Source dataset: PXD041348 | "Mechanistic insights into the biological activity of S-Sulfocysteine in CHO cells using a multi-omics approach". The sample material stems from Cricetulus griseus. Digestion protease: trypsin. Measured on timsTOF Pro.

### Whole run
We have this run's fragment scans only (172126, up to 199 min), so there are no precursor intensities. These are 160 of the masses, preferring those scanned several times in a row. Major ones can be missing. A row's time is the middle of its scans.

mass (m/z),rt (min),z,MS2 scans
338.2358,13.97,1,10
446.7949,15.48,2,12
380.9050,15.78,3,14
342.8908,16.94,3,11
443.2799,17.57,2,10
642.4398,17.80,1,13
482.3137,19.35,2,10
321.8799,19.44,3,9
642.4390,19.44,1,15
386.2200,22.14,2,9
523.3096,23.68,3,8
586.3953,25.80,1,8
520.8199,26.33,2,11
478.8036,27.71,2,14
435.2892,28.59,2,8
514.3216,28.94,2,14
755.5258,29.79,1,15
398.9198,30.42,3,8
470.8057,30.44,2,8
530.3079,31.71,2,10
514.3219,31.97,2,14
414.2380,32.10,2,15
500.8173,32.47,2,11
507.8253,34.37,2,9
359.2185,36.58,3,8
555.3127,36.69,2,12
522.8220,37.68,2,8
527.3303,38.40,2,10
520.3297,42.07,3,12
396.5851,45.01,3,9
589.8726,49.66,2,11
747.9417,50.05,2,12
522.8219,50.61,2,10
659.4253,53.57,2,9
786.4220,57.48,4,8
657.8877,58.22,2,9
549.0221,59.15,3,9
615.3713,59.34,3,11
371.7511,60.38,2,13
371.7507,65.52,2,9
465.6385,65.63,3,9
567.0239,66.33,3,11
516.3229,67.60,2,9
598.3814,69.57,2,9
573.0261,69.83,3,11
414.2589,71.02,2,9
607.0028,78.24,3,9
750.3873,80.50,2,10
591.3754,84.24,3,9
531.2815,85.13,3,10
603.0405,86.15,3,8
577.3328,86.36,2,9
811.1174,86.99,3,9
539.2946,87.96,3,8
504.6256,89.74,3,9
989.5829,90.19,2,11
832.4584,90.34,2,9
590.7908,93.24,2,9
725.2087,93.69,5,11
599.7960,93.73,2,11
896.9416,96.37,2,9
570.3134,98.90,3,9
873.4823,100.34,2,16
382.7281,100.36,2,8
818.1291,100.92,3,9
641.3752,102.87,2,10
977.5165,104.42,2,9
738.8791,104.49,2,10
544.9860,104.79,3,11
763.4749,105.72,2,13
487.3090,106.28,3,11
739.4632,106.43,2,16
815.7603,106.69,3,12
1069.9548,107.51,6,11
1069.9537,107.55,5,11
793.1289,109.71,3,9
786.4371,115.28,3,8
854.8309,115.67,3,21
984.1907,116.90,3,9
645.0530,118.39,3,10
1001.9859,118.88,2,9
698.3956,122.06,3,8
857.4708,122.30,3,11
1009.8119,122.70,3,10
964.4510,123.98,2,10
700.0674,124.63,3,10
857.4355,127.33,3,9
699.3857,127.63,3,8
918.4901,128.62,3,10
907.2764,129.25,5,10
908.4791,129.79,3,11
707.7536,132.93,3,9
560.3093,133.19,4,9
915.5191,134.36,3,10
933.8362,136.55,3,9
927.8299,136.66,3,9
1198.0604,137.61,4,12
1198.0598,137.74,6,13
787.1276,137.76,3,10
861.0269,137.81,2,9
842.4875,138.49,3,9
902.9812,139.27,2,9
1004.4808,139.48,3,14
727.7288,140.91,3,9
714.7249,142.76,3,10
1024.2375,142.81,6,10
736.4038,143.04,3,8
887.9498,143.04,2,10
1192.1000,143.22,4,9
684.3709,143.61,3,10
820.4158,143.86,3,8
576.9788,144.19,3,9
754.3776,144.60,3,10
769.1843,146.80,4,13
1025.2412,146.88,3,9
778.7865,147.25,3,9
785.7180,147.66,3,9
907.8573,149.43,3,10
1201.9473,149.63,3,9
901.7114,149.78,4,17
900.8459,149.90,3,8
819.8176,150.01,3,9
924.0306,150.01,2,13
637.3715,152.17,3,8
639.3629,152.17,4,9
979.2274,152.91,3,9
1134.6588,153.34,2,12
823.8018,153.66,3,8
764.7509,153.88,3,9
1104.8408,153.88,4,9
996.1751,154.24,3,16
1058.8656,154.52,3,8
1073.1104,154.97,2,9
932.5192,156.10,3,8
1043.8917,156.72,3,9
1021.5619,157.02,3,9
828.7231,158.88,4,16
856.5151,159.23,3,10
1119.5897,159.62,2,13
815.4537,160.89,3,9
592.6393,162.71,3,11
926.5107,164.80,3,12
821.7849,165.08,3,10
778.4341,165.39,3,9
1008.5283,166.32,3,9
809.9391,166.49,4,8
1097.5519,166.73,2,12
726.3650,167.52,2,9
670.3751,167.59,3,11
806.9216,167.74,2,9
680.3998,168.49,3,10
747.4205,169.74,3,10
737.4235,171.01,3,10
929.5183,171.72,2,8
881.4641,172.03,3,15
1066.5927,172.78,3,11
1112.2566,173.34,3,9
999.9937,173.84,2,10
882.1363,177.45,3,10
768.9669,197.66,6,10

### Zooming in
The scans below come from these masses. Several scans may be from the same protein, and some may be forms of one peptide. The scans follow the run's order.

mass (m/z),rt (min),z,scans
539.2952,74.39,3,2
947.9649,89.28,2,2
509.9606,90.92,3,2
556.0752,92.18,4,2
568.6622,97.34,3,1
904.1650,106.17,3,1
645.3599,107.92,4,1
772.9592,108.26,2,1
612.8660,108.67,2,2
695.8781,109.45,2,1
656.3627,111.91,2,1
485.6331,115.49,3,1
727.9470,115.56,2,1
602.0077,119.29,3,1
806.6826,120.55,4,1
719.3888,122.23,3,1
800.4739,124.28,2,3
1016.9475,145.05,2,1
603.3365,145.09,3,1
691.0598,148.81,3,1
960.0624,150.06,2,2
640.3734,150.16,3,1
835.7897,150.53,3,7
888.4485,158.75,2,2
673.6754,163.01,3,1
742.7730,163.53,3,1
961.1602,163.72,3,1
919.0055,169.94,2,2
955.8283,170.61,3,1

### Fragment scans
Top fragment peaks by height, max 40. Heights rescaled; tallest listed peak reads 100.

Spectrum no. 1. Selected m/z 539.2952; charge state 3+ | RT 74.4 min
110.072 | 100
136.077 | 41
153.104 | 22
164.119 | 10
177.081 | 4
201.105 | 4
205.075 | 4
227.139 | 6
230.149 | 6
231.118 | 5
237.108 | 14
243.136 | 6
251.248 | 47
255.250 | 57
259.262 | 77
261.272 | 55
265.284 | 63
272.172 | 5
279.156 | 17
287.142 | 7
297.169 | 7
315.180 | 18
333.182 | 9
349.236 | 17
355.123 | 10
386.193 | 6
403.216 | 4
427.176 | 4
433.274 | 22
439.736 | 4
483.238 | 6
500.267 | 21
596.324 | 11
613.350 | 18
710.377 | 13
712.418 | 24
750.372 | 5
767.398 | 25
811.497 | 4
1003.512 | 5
Hits: {"(+304.21)-QYNGHVLPMPR": "very high, 99%"}
Explained peaks: imm. H 110.072; imm. Y 136.077; y(2) 272.172; y(3)-NH3 386.193; y(3) 403.216; b(1) 433.274; y(4)-NH3 483.238; y(4) 500.267; y(5)-NH3 596.324; y(5) 613.350; b(3) 710.377; y(6) 712.418; b(4)-NH3 750.372; b(4) 767.398; b(6) 1003.512

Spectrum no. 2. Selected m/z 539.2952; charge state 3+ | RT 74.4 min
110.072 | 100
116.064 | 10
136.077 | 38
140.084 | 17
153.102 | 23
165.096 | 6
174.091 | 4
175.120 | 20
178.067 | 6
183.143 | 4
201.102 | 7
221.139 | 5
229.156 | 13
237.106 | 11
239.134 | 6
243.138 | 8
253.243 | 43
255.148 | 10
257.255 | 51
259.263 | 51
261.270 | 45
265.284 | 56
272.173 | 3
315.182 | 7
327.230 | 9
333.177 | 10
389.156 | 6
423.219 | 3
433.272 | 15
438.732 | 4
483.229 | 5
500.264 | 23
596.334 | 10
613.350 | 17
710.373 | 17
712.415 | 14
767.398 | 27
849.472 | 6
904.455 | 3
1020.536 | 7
The same precursor as scan 1 and at about the same time. Shared peaks include scan 1's b(1), b(3), b(4), y(2), y(4), y(5) and y(6).
Hits: {"(+304.21)-QYNGHVLPMPR": "very high, 99%"}
Explained peaks: imm. H 110.072; imm. Y 136.077; y(1) 175.120; y(2)-NH3 255.148; y(2) 272.173; b(1) 433.272; y(4) 500.264; b(2) 596.334; y(5) 613.350; b(3) 710.373; y(6) 712.415; b(4) 767.398; y(7) 849.472; b(5) 904.455; y(9) 1020.536

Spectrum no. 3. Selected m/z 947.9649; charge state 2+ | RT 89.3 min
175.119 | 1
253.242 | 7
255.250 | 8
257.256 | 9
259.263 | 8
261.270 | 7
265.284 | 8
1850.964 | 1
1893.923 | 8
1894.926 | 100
Hits: {"(+304.21)-ADVTSGNTVYFTC(+57.02)R": "low, 60%"}
Explained peaks: y(1) 175.119; p 1894.926

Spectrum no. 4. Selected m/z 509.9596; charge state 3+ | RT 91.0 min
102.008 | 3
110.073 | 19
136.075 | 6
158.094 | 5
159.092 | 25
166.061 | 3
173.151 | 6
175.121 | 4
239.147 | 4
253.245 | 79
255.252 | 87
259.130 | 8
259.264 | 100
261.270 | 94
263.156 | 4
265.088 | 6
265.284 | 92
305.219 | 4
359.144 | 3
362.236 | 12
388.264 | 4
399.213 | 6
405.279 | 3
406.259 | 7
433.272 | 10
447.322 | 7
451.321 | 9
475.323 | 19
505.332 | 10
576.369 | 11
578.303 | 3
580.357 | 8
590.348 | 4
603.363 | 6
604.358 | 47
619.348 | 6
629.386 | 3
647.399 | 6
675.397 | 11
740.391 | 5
Hits: {"(+304.21)-GLEAIC(+57.02)EK(+304.21)": "very high, 99%"}
Explained peaks: b(1) 362.236; a(2) 447.322; y(1) 451.321; b(2) 475.323; a(3) 576.369; y(2) 580.357; b(3) 604.358; a(4) 647.399; b(4) 675.397; y(3) 740.391

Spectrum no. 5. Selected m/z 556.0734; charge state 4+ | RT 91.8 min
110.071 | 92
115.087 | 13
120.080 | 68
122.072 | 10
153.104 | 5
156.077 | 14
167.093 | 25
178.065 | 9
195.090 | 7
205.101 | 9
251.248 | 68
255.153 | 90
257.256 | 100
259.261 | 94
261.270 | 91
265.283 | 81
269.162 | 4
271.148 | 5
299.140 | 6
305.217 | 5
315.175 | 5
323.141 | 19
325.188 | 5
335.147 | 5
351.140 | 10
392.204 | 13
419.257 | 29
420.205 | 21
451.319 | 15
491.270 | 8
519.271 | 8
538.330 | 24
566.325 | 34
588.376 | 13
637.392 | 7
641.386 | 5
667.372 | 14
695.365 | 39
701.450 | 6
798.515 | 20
Hits: {"(+304.21)-NFEPIPQGHVPLHK(+304.21)": "very high, 99%"}
Explained peaks: imm. H 110.071; imm. F 120.080; b(1) 419.257; y(1) 451.319; a(2) 538.330; b(2) 566.325; y(2) 588.376; a(3) 667.372; b(3) 695.365; y(4) 798.515

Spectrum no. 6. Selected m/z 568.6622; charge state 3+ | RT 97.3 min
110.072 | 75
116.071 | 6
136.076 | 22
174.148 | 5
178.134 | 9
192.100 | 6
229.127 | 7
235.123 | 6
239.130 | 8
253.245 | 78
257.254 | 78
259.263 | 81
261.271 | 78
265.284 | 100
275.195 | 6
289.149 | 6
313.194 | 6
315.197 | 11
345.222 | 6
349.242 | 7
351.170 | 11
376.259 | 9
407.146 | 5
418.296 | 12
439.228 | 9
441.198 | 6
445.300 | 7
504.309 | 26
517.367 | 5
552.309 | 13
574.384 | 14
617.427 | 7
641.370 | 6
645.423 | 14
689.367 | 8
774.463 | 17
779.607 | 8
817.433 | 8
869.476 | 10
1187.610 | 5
Hits: {"(+304.21)-IVGAEIQHITYR": "very high, 99%"}
Explained peaks: imm. H 110.072; imm. Y 136.076; b(1) 418.296; y(3) 439.228; b(2) 517.367; y(4) 552.309; b(3) 574.384; a(4) 617.427; b(4) 645.423; y(5) 689.367; b(5) 774.463; y(6) 817.433; y(10) 1187.610

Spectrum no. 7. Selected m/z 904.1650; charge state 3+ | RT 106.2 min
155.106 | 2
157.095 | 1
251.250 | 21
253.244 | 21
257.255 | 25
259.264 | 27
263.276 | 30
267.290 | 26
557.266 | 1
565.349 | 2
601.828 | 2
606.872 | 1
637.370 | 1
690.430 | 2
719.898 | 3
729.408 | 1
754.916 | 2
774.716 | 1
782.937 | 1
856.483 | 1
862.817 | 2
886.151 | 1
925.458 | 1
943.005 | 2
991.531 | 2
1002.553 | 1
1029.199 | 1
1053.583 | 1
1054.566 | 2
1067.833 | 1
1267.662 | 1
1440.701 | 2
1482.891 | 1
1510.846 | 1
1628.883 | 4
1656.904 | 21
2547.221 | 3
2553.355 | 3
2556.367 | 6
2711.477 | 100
Hits: {"(+304.21)-K(+304.21)QLGC(+57.02)QDAFPEVYDK(+304.21)": "low, 60%"}
Explained peaks: b(7)²⁺ 719.898; y(3) 729.408; b(12)²⁺ 991.531; y(6) 1054.566; b(9) 1656.904

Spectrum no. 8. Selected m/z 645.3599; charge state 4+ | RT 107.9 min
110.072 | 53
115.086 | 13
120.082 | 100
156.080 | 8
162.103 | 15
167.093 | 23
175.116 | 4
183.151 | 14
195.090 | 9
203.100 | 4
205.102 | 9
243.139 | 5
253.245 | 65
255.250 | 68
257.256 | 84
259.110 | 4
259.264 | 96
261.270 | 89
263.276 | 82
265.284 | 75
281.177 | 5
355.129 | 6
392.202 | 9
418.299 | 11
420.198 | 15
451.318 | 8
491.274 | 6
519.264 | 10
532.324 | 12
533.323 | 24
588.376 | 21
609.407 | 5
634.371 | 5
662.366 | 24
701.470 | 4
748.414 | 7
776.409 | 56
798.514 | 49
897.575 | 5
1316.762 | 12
Relative to scan 5, the neutral mass is about 357.15 Da heavier. The peaks in common include scan 5's y(1), y(2) and y(4). Shifted by that mass: scan 5's b(1) to 776.409 (b(4) here).
Hits: {"(+304.21)-LDENFEPIPQGHVPLHK(+304.21)": "very high, 99%"}
Explained peaks: imm. H 110.072; imm. F 120.082; b(1) 418.299; internal-PQGH 420.198; y(1) 451.318; internal-PQGHV 519.264; b(2) 533.323; y(2) 588.376; a(3) 634.371; b(3) 662.366; a(4) 748.414; b(4) 776.409; y(4) 798.514; y(5) 897.575; y(9) 1316.762

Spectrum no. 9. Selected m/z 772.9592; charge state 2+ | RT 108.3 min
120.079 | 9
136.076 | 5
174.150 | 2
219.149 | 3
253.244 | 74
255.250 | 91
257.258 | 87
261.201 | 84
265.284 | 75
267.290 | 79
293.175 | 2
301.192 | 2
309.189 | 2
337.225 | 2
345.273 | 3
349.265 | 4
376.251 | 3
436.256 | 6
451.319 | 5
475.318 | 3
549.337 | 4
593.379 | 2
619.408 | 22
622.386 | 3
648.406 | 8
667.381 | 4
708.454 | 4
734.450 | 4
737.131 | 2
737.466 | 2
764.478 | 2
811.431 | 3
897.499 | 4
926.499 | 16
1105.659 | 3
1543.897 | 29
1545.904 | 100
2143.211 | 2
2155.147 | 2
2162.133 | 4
Hits: {"(+304.21)-MLVYDPAK(+304.21)": "high, 90%"}
Explained peaks: imm. Y 136.076; b(1) 436.256; y(1) 451.319; b(2) 549.337; y(3) 619.408; b(3) 648.406; y(5) 897.499; b(5) 926.499

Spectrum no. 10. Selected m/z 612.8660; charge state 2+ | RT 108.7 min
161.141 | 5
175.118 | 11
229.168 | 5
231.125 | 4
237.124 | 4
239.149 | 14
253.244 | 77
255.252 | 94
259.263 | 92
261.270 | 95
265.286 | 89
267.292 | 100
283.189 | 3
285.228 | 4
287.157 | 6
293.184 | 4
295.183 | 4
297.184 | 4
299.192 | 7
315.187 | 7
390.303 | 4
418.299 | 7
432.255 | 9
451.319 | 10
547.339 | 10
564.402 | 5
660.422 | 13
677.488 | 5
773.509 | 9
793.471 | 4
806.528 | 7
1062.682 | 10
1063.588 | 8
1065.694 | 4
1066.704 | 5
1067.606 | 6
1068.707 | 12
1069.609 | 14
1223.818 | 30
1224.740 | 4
Hits: {"(+304.21)-ILFDSAVR": "high, 90%"}
Explained peaks: y(1) 175.118; a(1) 390.303; b(1) 418.299; y(4) 432.255; b(4) 793.471

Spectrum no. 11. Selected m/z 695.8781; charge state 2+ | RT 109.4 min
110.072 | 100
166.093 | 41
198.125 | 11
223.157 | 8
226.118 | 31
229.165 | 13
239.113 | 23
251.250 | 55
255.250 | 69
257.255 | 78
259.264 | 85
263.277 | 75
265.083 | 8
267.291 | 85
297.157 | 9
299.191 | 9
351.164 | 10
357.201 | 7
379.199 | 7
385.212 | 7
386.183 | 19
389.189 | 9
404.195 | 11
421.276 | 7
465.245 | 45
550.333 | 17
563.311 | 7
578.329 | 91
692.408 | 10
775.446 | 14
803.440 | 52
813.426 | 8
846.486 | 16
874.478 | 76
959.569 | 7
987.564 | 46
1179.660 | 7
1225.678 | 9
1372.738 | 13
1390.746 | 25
Hits: {"(+304.21)-C(+57.02)LPQALHTF": "very high, 99%"}
Explained peaks: imm. H 110.072; internal-PQA 297.157; y(3)-H2O 386.183; y(3) 404.195; b(1) 465.245; a(2) 550.333; b(2) 578.329; a(4) 775.446; b(4) 803.440; y(7) 813.426; a(5) 846.486; b(5) 874.478; a(6) 959.569; b(6) 987.564; b(8) 1225.678; p 1390.746

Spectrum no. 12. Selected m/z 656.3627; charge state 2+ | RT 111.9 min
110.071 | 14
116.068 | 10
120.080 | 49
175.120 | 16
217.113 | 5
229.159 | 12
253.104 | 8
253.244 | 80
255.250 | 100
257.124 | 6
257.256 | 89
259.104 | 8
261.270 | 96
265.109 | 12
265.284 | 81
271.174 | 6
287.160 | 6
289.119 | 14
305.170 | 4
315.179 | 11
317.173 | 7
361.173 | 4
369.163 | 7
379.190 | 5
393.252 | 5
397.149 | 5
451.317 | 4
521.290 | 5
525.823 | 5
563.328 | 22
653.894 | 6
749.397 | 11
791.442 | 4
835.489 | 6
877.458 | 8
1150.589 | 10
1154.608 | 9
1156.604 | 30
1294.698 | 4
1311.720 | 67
Hits: {"(+304.21)-SEIDQLFR": "low, 60%"}
Explained peaks: imm. F 120.080; y(1) 175.120; b(2) 521.290; y(4) 563.328; b(4) 749.397; y(6) 791.442; b(5) 877.458; p 1311.720

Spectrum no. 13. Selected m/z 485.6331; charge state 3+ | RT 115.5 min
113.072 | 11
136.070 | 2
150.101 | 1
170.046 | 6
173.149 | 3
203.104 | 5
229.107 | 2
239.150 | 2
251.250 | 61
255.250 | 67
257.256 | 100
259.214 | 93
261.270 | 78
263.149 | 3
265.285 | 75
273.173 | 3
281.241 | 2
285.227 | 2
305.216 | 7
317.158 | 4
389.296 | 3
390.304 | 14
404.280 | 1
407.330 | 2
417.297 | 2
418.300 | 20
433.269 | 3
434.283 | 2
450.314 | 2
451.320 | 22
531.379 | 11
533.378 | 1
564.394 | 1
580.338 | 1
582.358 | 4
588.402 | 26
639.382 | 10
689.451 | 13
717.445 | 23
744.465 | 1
Hits: {"(+304.21)-ILGEVGMK(+304.21)": "very high, 99%"}
Explained peaks: tag ion 305.216; a(1) 390.304; b(1) 418.300; y(1) 451.320; b(2) 531.379; y(2) 582.358; b(3) 588.402; y(3) 639.382; a(4) 689.451; b(4) 717.445

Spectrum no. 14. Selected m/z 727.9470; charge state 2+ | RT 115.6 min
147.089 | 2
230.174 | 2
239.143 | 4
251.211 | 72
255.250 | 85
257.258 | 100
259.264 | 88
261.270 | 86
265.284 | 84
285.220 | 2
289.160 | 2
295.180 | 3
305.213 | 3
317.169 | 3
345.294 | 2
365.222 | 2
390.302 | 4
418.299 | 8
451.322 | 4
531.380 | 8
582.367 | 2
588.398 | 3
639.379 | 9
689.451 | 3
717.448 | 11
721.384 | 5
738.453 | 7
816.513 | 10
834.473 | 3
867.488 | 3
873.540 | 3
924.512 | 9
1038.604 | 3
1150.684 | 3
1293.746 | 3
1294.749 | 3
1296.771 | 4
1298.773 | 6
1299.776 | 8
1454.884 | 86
Same neutral mass as scan 13, in a different charge state and at about the same time. Recurring here: that scan's b(1), b(2), b(3), b(4), y(1), y(2) and y(3).
Hits: {"(+304.21)-ILGEVGMK(+304.21)": "high, 90%"}
Explained peaks: tag ion 305.213; a(1) 390.302; b(1) 418.299; y(1) 451.322; b(2) 531.380; y(2) 582.367; b(3) 588.398; y(3) 639.379; a(4) 689.451; b(4) 717.448; y(4) 738.453; b(5) 816.513; y(5) 867.488; b(6) 873.540; y(6) 924.512; p 1454.884

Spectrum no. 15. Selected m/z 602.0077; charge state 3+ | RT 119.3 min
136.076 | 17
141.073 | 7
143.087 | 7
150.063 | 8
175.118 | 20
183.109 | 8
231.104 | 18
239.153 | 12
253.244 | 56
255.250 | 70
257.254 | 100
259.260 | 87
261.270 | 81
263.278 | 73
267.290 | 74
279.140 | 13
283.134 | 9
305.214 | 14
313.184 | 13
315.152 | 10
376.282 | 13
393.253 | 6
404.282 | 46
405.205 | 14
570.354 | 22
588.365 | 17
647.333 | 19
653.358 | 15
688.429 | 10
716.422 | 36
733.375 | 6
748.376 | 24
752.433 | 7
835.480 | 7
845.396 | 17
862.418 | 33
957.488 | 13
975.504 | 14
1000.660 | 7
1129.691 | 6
Hits: {"(+304.21)-VPSQLLNTELTER": "very high, 99%"}
Explained peaks: y(1) 175.118; tag ion 305.214; a(1) 376.282; b(1) 404.282; y(3) 405.205; b(3)-H2O 570.354; b(3) 588.365; y(5) 647.333; internal-PSQLLN 653.358; a(4) 688.429; b(4) 716.422; y(6) 748.376; y(7)-NH3 845.396; y(7) 862.418; y(8)-H2O 957.488; y(8) 975.504

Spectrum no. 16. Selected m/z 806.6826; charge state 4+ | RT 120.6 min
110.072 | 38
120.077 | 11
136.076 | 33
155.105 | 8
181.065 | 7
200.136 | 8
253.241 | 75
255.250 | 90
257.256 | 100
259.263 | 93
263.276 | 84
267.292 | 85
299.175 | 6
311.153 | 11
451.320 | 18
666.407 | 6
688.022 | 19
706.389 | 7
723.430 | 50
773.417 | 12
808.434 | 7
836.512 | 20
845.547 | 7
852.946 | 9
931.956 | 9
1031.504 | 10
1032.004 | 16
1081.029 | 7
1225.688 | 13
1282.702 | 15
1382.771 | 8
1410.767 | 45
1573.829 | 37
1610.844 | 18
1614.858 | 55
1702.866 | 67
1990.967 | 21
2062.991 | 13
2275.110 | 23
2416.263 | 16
Hits: {"(+304.21)-ISGVALHDQGQYEC(+57.02)QAVNIIGSQK(+304.21)": "very high, 99%"}
Explained peaks: imm. H 110.072; imm. Y 136.076; y(1) 451.320; y(3) 666.407; y(4) 723.430; y(5) 836.512; b(6) 845.547; b(14)²⁺ 931.956; b(16)²⁺ 1031.504; b(16)²⁺ iso1 1032.004; b(17)²⁺ 1081.029; b(9) 1225.688; b(10) 1282.702; a(11) 1382.771; b(11) 1410.767; b(12) 1573.829; b(13) 1702.866; b(15) 1990.967; b(18) 2275.110

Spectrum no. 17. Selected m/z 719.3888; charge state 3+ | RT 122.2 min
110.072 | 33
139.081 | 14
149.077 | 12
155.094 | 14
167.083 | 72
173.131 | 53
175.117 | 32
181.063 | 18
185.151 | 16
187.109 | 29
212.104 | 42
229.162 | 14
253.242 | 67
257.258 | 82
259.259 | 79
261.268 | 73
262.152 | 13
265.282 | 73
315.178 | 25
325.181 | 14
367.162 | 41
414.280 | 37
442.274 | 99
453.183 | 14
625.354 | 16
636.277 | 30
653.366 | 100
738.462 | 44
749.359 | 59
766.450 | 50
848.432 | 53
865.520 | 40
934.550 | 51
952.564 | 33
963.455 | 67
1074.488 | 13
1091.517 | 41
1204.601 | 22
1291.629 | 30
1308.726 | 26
Hits: {"(+304.21)-HPNIVSLQDVLMQDSR": "very high, 99%"}
Explained peaks: imm. H 110.072; y(1) 175.117; internal-VS 187.109; internal-PN 212.104; y(2) 262.152; a(1) 414.280; b(1) 442.274; y(5) 636.277; b(3) 653.366; a(4) 738.462; y(6) 749.359; b(4) 766.450; y(7) 848.432; b(5) 865.520; b(6)-H2O 934.550; b(6) 952.564; y(8) 963.455; y(9)-NH3 1074.488; y(9) 1091.517; y(10) 1204.601; y(11) 1291.629; b(9) 1308.726

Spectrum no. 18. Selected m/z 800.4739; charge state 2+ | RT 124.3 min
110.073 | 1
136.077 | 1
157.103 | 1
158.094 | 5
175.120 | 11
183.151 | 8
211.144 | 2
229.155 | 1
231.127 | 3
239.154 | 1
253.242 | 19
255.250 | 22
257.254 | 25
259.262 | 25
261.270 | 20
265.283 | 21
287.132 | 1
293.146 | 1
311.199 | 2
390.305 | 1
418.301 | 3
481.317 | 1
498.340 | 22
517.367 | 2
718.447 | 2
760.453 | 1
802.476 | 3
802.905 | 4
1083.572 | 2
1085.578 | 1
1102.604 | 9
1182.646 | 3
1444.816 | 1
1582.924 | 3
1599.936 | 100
Hits: {"(+304.21)-IVNEGGIDPLLR": "high, 90%"}
Explained peaks: y(1)-NH3 158.094; y(1) 175.120; a(1) 390.305; b(1) 418.301; y(4)-NH3 481.317; y(4) 498.340; b(2) 517.367; b(4) 760.453; y(10) 1083.572; b(8)-NH3 1085.578; b(8) 1102.604; y(11) 1182.646; p 1599.936

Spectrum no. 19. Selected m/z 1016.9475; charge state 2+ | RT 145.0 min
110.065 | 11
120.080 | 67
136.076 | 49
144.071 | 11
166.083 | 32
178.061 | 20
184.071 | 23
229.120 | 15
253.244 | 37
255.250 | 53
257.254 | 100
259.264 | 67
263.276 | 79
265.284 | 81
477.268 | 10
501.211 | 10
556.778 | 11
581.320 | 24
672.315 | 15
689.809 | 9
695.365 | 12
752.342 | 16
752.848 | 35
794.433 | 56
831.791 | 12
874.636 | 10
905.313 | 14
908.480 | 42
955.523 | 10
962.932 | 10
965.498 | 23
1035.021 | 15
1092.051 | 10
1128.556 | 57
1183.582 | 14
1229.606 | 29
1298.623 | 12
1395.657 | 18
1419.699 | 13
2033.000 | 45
Hits: {"(+304.21)-FENVNGYTNC(+57.02)C(+57.02)FGF": "very high, 99%"}
Explained peaks: imm. F 120.080; imm. Y 136.076; y(1) 166.083; b(2) 581.320; b(3) 695.365; b(4) 794.433; y(7) 905.313; b(5) 908.480; b(6) 965.498; b(7) 1128.556; b(8) 1229.606

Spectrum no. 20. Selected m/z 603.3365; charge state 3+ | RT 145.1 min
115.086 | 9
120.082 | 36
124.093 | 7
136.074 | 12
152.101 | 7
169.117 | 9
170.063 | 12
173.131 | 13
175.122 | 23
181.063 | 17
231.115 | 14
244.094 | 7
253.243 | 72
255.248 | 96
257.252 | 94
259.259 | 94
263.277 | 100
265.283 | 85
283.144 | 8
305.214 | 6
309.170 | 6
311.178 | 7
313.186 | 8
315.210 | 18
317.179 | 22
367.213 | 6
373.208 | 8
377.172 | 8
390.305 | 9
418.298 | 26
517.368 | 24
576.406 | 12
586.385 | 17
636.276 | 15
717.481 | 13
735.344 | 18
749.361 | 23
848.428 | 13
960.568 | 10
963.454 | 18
Against scan 17, the neutral mass is about 348.16 Da lighter. Recurring here: scan 17's y(5), y(6), y(7) and y(8). Moved by the same mass: scan 17's b(4) to 418.298 (b(1) here), b(5) to 517.368 (b(2) here), b(9) to 960.568 (b(6) here).
Hits: {"(+304.21)-IVSLQDVLMQDSR": "very high, 99%"}
Explained peaks: tag ion 305.214; a(1) 390.305; b(1) 418.298; b(2) 517.368; a(3) 576.406; b(3)-H2O 586.385; y(5) 636.276; b(4) 717.481; y(6) 749.361; y(7) 848.428; b(6) 960.568; y(8) 963.454

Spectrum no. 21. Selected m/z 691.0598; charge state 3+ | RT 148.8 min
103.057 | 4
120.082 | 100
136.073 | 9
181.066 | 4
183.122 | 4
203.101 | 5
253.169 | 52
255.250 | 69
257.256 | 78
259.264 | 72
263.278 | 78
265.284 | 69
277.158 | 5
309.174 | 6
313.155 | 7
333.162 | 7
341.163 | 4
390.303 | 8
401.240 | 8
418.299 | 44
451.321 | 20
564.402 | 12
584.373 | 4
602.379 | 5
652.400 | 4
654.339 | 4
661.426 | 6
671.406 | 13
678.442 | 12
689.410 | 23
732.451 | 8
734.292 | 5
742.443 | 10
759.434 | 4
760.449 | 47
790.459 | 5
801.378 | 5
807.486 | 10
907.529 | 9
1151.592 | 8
Hits: {"(+304.21)-IPSSAFEDLENLK(+304.21)": "very high, 99%"}
Explained peaks: imm. F 120.082; a(1) 390.303; b(1) 418.299; y(1) 451.321; y(2) 564.402; b(3)-H2O 584.373; b(3) 602.379; y(3)-NH3 661.426; b(4)-H2O 671.406; y(3) 678.442; b(4) 689.410; a(5) 732.451; b(5)-H2O 742.443; b(5) 760.449; y(4)-NH3 790.459; y(4) 807.486; b(6) 907.529; b(8) 1151.592

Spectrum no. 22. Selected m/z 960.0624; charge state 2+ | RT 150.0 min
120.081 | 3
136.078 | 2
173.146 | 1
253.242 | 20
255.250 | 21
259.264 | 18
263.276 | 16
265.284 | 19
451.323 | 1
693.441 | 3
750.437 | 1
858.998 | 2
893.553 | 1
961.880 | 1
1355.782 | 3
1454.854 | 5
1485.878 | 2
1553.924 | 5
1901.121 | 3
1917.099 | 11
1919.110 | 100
Hits: {"(+304.21)-LFQGFELETVK(+304.21)": "high, 85%"}
Explained peaks: imm. F 120.081; y(1) 451.323; b(4) 750.437; y(5) 893.553; p 1919.110

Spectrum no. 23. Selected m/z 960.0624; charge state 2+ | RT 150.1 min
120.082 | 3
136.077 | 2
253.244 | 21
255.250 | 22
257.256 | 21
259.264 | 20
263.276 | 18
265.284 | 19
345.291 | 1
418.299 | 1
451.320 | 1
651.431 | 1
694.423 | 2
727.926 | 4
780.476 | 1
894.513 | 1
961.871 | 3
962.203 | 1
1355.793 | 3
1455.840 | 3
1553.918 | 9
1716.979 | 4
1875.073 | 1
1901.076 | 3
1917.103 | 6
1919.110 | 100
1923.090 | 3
Hits: {"(+304.21)-LFQGFELETVK(+304.21)": "high, 90%"}
Explained peaks: imm. F 120.082; b(1) 418.299; y(1) 451.320; y(3) 651.431; y(4) 780.476; p 1919.110

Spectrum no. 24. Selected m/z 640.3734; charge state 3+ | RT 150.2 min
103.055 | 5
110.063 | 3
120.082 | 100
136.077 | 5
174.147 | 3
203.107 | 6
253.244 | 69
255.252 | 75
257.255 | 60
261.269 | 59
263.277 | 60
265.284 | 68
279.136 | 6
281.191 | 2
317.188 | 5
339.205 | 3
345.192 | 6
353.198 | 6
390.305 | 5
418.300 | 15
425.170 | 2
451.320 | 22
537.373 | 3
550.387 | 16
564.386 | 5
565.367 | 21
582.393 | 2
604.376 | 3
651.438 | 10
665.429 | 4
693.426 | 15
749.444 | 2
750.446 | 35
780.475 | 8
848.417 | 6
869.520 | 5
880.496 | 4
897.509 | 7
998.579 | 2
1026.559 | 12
Same neutral mass as scan 23, in a different charge state and at about the same time. Shared peaks include that scan's b(1), y(1), y(3) and y(4).
Hits: {"(+304.21)-LFQGFELETVK(+304.21)": "very high, 99%"}
Explained peaks: imm. F 120.082; a(1) 390.305; b(1) 418.300; y(1) 451.320; a(2) 537.373; y(2) 550.387; b(2) 565.367; y(3) 651.438; a(3) 665.429; b(3) 693.426; b(4) 750.446; y(4) 780.475; a(5) 869.520; b(5)-NH3 880.496; b(5) 897.509; b(6) 1026.559

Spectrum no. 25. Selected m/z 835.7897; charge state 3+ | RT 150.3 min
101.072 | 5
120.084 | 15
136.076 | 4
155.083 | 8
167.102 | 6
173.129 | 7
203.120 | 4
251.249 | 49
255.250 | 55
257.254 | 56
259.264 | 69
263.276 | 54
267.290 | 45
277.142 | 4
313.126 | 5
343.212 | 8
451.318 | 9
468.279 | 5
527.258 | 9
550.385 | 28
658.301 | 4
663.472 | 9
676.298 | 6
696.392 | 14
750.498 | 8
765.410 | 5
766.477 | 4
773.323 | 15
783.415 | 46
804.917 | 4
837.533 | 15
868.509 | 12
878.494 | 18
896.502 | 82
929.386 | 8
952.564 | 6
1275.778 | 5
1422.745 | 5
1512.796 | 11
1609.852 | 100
Hits: {"(+304.21)-YLDSIPPGQFMDSSLVK(+304.21)": "very high, 99%"}
Explained peaks: imm. Q 101.072; imm. Y 136.076; y(1) 451.318; b(1) 468.279; internal-PPGQF 527.258; y(2) 550.385; internal-PPGQFM 658.301; y(3) 663.472; b(3) 696.392; y(4) 750.498; b(4)-H2O 765.410; b(4) 783.415; y(5) 837.533; a(5) 868.509; b(5)-H2O 878.494; b(5) 896.502; y(6) 952.564; b(10) 1422.745; y(11) 1512.796; y(12) 1609.852

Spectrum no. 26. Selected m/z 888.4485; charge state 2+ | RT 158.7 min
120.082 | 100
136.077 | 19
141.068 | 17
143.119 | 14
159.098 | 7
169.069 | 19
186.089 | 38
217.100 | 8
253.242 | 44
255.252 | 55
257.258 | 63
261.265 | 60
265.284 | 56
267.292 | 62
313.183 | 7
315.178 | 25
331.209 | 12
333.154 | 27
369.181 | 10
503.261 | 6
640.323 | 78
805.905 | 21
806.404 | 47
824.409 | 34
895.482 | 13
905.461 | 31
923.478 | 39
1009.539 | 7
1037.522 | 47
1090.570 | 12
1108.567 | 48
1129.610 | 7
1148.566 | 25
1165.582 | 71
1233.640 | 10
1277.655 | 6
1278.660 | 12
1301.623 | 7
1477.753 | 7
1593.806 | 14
Hits: {"(+304.21)-GYDPSVNAGIFNAF": "very high, 99%"}
Explained peaks: imm. F 120.082; imm. Y 136.077; internal-NA 186.089; y(3)-H2O 333.154; b(3) 640.323; b(5)-H2O 806.404; b(5) 824.409; a(6) 895.482; b(6)-H2O 905.461; b(6) 923.478; b(7) 1037.522; b(8) 1108.567; b(9)-NH3 1148.566; b(9) 1165.582; b(10) 1278.660; b(13)-NH3 1593.806

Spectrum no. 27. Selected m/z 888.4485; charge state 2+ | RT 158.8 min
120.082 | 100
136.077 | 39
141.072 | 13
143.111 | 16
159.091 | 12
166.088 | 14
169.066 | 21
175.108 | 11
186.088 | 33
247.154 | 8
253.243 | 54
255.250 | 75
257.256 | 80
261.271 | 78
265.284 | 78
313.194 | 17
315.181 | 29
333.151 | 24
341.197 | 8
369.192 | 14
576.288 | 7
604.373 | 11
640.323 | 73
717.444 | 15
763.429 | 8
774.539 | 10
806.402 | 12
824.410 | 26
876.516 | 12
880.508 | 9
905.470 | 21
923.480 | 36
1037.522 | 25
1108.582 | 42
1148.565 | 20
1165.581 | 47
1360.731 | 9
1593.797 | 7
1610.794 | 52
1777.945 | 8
The same precursor as scan 26 and at about the same time. Recurring here: scan 26's b(3), b(5), b(6), b(7) and b(9).
Hits: {"(+304.21)-GYDPSVNAGIFNAF": "high, 90%"}
Explained peaks: imm. F 120.082; imm. Y 136.077; y(1) 166.088; internal-NA 186.088; b(3) 640.323; b(5)-H2O 806.402; b(5) 824.410; b(6)-H2O 905.470; b(6) 923.480; b(7) 1037.522; b(9) 1165.581; b(13)-NH3 1593.797

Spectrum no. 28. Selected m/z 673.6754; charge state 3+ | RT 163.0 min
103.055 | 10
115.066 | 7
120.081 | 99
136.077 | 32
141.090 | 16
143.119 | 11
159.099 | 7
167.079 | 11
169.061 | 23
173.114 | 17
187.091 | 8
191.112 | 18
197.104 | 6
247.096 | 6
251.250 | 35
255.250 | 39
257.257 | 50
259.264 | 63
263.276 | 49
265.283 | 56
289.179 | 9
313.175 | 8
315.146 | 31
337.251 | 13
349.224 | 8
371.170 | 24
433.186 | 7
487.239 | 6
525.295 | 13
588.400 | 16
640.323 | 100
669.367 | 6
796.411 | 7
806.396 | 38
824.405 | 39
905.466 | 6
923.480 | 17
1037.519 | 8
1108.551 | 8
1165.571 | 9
Against scan 26, the neutral mass is about 243.12 Da heavier. Shared peaks include scan 26's b(3), b(5), b(6), b(7), b(8) and b(9).
Hits: {"(+304.21)-GYDPSVNAGIFNAFATA": "high, 90%"}
Explained peaks: imm. F 120.081; imm. Y 136.077; b(2) 525.295; b(3) 640.323; a(5) 796.411; b(5)-H2O 806.396; b(5) 824.405; b(6)-H2O 905.466; b(6) 923.480; b(7) 1037.519; b(8) 1108.551; b(9) 1165.571

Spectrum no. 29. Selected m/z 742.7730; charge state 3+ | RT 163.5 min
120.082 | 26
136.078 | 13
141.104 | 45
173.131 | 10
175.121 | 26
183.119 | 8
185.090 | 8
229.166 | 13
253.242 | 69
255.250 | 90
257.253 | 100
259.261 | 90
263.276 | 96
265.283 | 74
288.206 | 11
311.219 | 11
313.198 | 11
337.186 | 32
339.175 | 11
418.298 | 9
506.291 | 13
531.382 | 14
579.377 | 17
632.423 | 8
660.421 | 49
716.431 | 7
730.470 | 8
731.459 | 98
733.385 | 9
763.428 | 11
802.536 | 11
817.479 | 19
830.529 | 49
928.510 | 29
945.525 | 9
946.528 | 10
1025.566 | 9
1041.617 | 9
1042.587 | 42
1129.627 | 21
Hits: {"(+304.21)-LLEAVPAVSPQTSILDLR": "very high, 99%"}
Explained peaks: y(1) 175.121; y(2) 288.206; b(1) 418.298; b(2) 531.382; a(3) 632.423; b(3) 660.421; y(6) 716.431; b(4) 731.459; a(5) 802.536; y(7) 817.479; b(5) 830.529; y(8)-NH3 928.510; y(8) 945.525; y(8) iso1 946.528; y(9)-NH3 1025.566; y(9) 1042.587; y(10) 1129.627

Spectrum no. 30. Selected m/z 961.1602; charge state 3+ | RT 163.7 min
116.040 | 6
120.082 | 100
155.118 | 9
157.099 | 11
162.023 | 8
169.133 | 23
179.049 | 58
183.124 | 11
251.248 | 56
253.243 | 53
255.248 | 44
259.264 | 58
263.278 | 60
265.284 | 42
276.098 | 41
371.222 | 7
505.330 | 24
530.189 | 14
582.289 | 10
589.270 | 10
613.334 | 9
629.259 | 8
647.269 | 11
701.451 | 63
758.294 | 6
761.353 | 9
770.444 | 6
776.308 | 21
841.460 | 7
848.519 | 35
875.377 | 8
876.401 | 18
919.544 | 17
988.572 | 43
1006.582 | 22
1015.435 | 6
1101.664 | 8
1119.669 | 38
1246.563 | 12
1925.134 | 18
Hits: {"(+304.21)-VTPVFASIPSDM(+15.99)TVEVGTNVQLPC(+57.02)": "moderate, 80%", "(+304.21)-VTPVFASIP(+15.99)SDMTVEVGTNVQLPC(+57.02)": "very low, 10%"}
Explained peaks for the first candidate: imm. F 120.082; y(1) 179.049; y(2) 276.098; b(2) 505.330; internal-PSDM(+15.99)TV 647.269; b(4) 701.451; b(5) 848.519; b(6) 919.544; b(7)-H2O 988.572; b(7) 1006.582; b(8)-H2O 1101.664; b(8) 1119.669

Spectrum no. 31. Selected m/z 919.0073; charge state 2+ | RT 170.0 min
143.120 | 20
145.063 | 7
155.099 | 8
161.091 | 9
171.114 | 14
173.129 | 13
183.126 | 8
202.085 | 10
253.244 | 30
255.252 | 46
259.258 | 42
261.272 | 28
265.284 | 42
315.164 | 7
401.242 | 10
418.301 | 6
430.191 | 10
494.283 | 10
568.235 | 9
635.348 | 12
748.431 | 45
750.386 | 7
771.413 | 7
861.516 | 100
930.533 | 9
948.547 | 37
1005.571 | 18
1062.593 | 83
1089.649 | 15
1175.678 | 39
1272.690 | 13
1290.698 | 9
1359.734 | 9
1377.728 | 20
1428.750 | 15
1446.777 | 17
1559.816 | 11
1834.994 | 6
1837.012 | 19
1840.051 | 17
Hits: {"(+304.21)-IGC(+57.02)LLSGGLDSSLVAA": "very high, 99%"}
Explained peaks: y(2) 161.091; internal-GL 171.114; internal-LSGG 315.164; b(1) 418.301; b(3) 635.348; b(4) 748.431; b(5) 861.516; b(6)-H2O 930.533; b(6) 948.547; b(7) 1005.571; b(8) 1062.593; b(9) 1175.678; b(10)-H2O 1272.690; b(10) 1290.698; b(11)-H2O 1359.734; b(11) 1377.728; b(13)-H2O 1559.816

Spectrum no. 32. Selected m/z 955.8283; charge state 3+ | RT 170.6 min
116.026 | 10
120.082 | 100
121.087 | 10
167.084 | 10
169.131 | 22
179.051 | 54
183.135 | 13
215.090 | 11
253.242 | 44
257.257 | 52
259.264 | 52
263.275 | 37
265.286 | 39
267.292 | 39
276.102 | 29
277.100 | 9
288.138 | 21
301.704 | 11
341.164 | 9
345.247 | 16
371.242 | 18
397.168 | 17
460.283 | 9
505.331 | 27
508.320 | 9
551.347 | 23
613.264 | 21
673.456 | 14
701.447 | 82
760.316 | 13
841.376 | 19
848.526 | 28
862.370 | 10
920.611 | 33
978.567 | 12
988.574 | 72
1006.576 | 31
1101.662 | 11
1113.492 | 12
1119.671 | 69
Hits: {"(+304.21)-VTPVFASIPSDMTVEVGTNVQLPC(+57.02)": "high, 90%"}
Explained peaks: imm. F 120.082; imm. F iso1 121.087; y(1) 179.051; y(2) 276.102; b(2) 505.331; a(4) 673.456; b(4) 701.447; b(5) 848.526; b(7)-H2O 988.574; b(7) 1006.576; b(8)-H2O 1101.662; b(8) 1119.671

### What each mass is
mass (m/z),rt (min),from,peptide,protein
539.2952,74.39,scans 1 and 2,(+304.21)-QYNGHVLPMPR,Pxdn
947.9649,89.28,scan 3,(+304.21)-ADVTSGNTVYFTC(+57.02)R (uncertain),"Pxdn, if the peptide is right"
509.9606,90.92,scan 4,(+304.21)-GLEAIC(+57.02)EK(+304.21),Dhcr24
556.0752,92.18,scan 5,(+304.21)-NFEPIPQGHVPLHK(+304.21),Pxdn
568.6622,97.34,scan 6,(+304.21)-IVGAEIQHITYR,Pxdn
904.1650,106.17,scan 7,(+304.21)-K(+304.21)QLGC(+57.02)QDAFPEVYDK(+304.21) (uncertain),"Dhcr24, if the peptide is right"
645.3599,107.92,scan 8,(+304.21)-LDENFEPIPQGHVPLHK(+304.21),Pxdn
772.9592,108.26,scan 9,(+304.21)-MLVYDPAK(+304.21),Cdk1
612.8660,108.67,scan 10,(+304.21)-ILFDSAVR,ASNS
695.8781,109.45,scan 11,(+304.21)-C(+57.02)LPQALHTF,Dhcr24
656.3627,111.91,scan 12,(+304.21)-SEIDQLFR (uncertain),"Cdk1, if the peptide is right"
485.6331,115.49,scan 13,(+304.21)-ILGEVGMK(+304.21),Pxdn
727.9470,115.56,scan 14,(+304.21)-ILGEVGMK(+304.21),Pxdn
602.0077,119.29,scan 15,(+304.21)-VPSQLLNTELTER,Pxdn
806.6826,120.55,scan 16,(+304.21)-ISGVALHDQGQYEC(+57.02)QAVNIIGSQK(+304.21),Pxdn
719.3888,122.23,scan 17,(+304.21)-HPNIVSLQDVLMQDSR,Cdk1
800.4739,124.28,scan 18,(+304.21)-IVNEGGIDPLLR,Pxdn
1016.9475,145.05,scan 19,(+304.21)-FENVNGYTNC(+57.02)C(+57.02)FGF,ASNS
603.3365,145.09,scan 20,(+304.21)-IVSLQDVLMQDSR,Cdk1
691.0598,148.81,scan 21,(+304.21)-IPSSAFEDLENLK(+304.21),Pxdn
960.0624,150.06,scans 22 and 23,(+304.21)-LFQGFELETVK(+304.21),ASNS
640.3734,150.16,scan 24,(+304.21)-LFQGFELETVK(+304.21),ASNS
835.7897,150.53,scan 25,(+304.21)-YLDSIPPGQFMDSSLVK(+304.21),Cdk1
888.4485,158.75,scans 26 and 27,(+304.21)-GYDPSVNAGIFNAF,Pxdn
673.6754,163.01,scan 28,(+304.21)-GYDPSVNAGIFNAFATA,Pxdn
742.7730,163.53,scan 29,(+304.21)-LLEAVPAVSPQTSILDLR,Pxdn
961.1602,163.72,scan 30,(+304.21)-VTPVFASIPSDM(+15.99)TVEVGTNVQLPC(+57.02) (site uncertain),Pxdn
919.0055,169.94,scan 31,(+304.21)-IGC(+57.02)LLSGGLDSSLVAA,ASNS
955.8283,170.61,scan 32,(+304.21)-VTPVFASIPSDMTVEVGTNVQLPC(+57.02),Pxdn

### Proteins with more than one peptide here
- Scans 1, 2, 5, 6, 8, 13, 14, 15, 16, 18, 21, 26, 27, 28, 29, 30 and 32: 13 peptides of Peroxidasin (Pxdn, G3HBI1). These scans cover residues 50-67, 98-110, 486-509, 520-543, 783-793, 1018-1029, 1035-1042, 1049-1065, 1081-1097, 1105-1116 and 1127-1139 of its 1475 residues. Scan 3 may belong here too.
- Scans 4 and 11: 2 peptides of Delta(24)-sterol reductase (Dhcr24, A0A8C2N0T1). These scans cover residues 247-254 and 393-401 of its 516 residues. Scan 7 may belong here too.
- Scans 9, 17, 20 and 25: 4 peptides of Cell division control protein 2-like (Cdk1, G3HVL1). These scans cover residues 60-75, 90-106 and 267-274 of its 297 residues. Scan 12 may belong here too.
- Scans 10, 19, 22, 23, 24 and 31: 4 peptides of Asparagine synthetase [glutamine-hydrolyzing] (ASNS, P19891). These scans cover residues 34-47, 222-232, 237-244 and 253-268 of its 561 residues.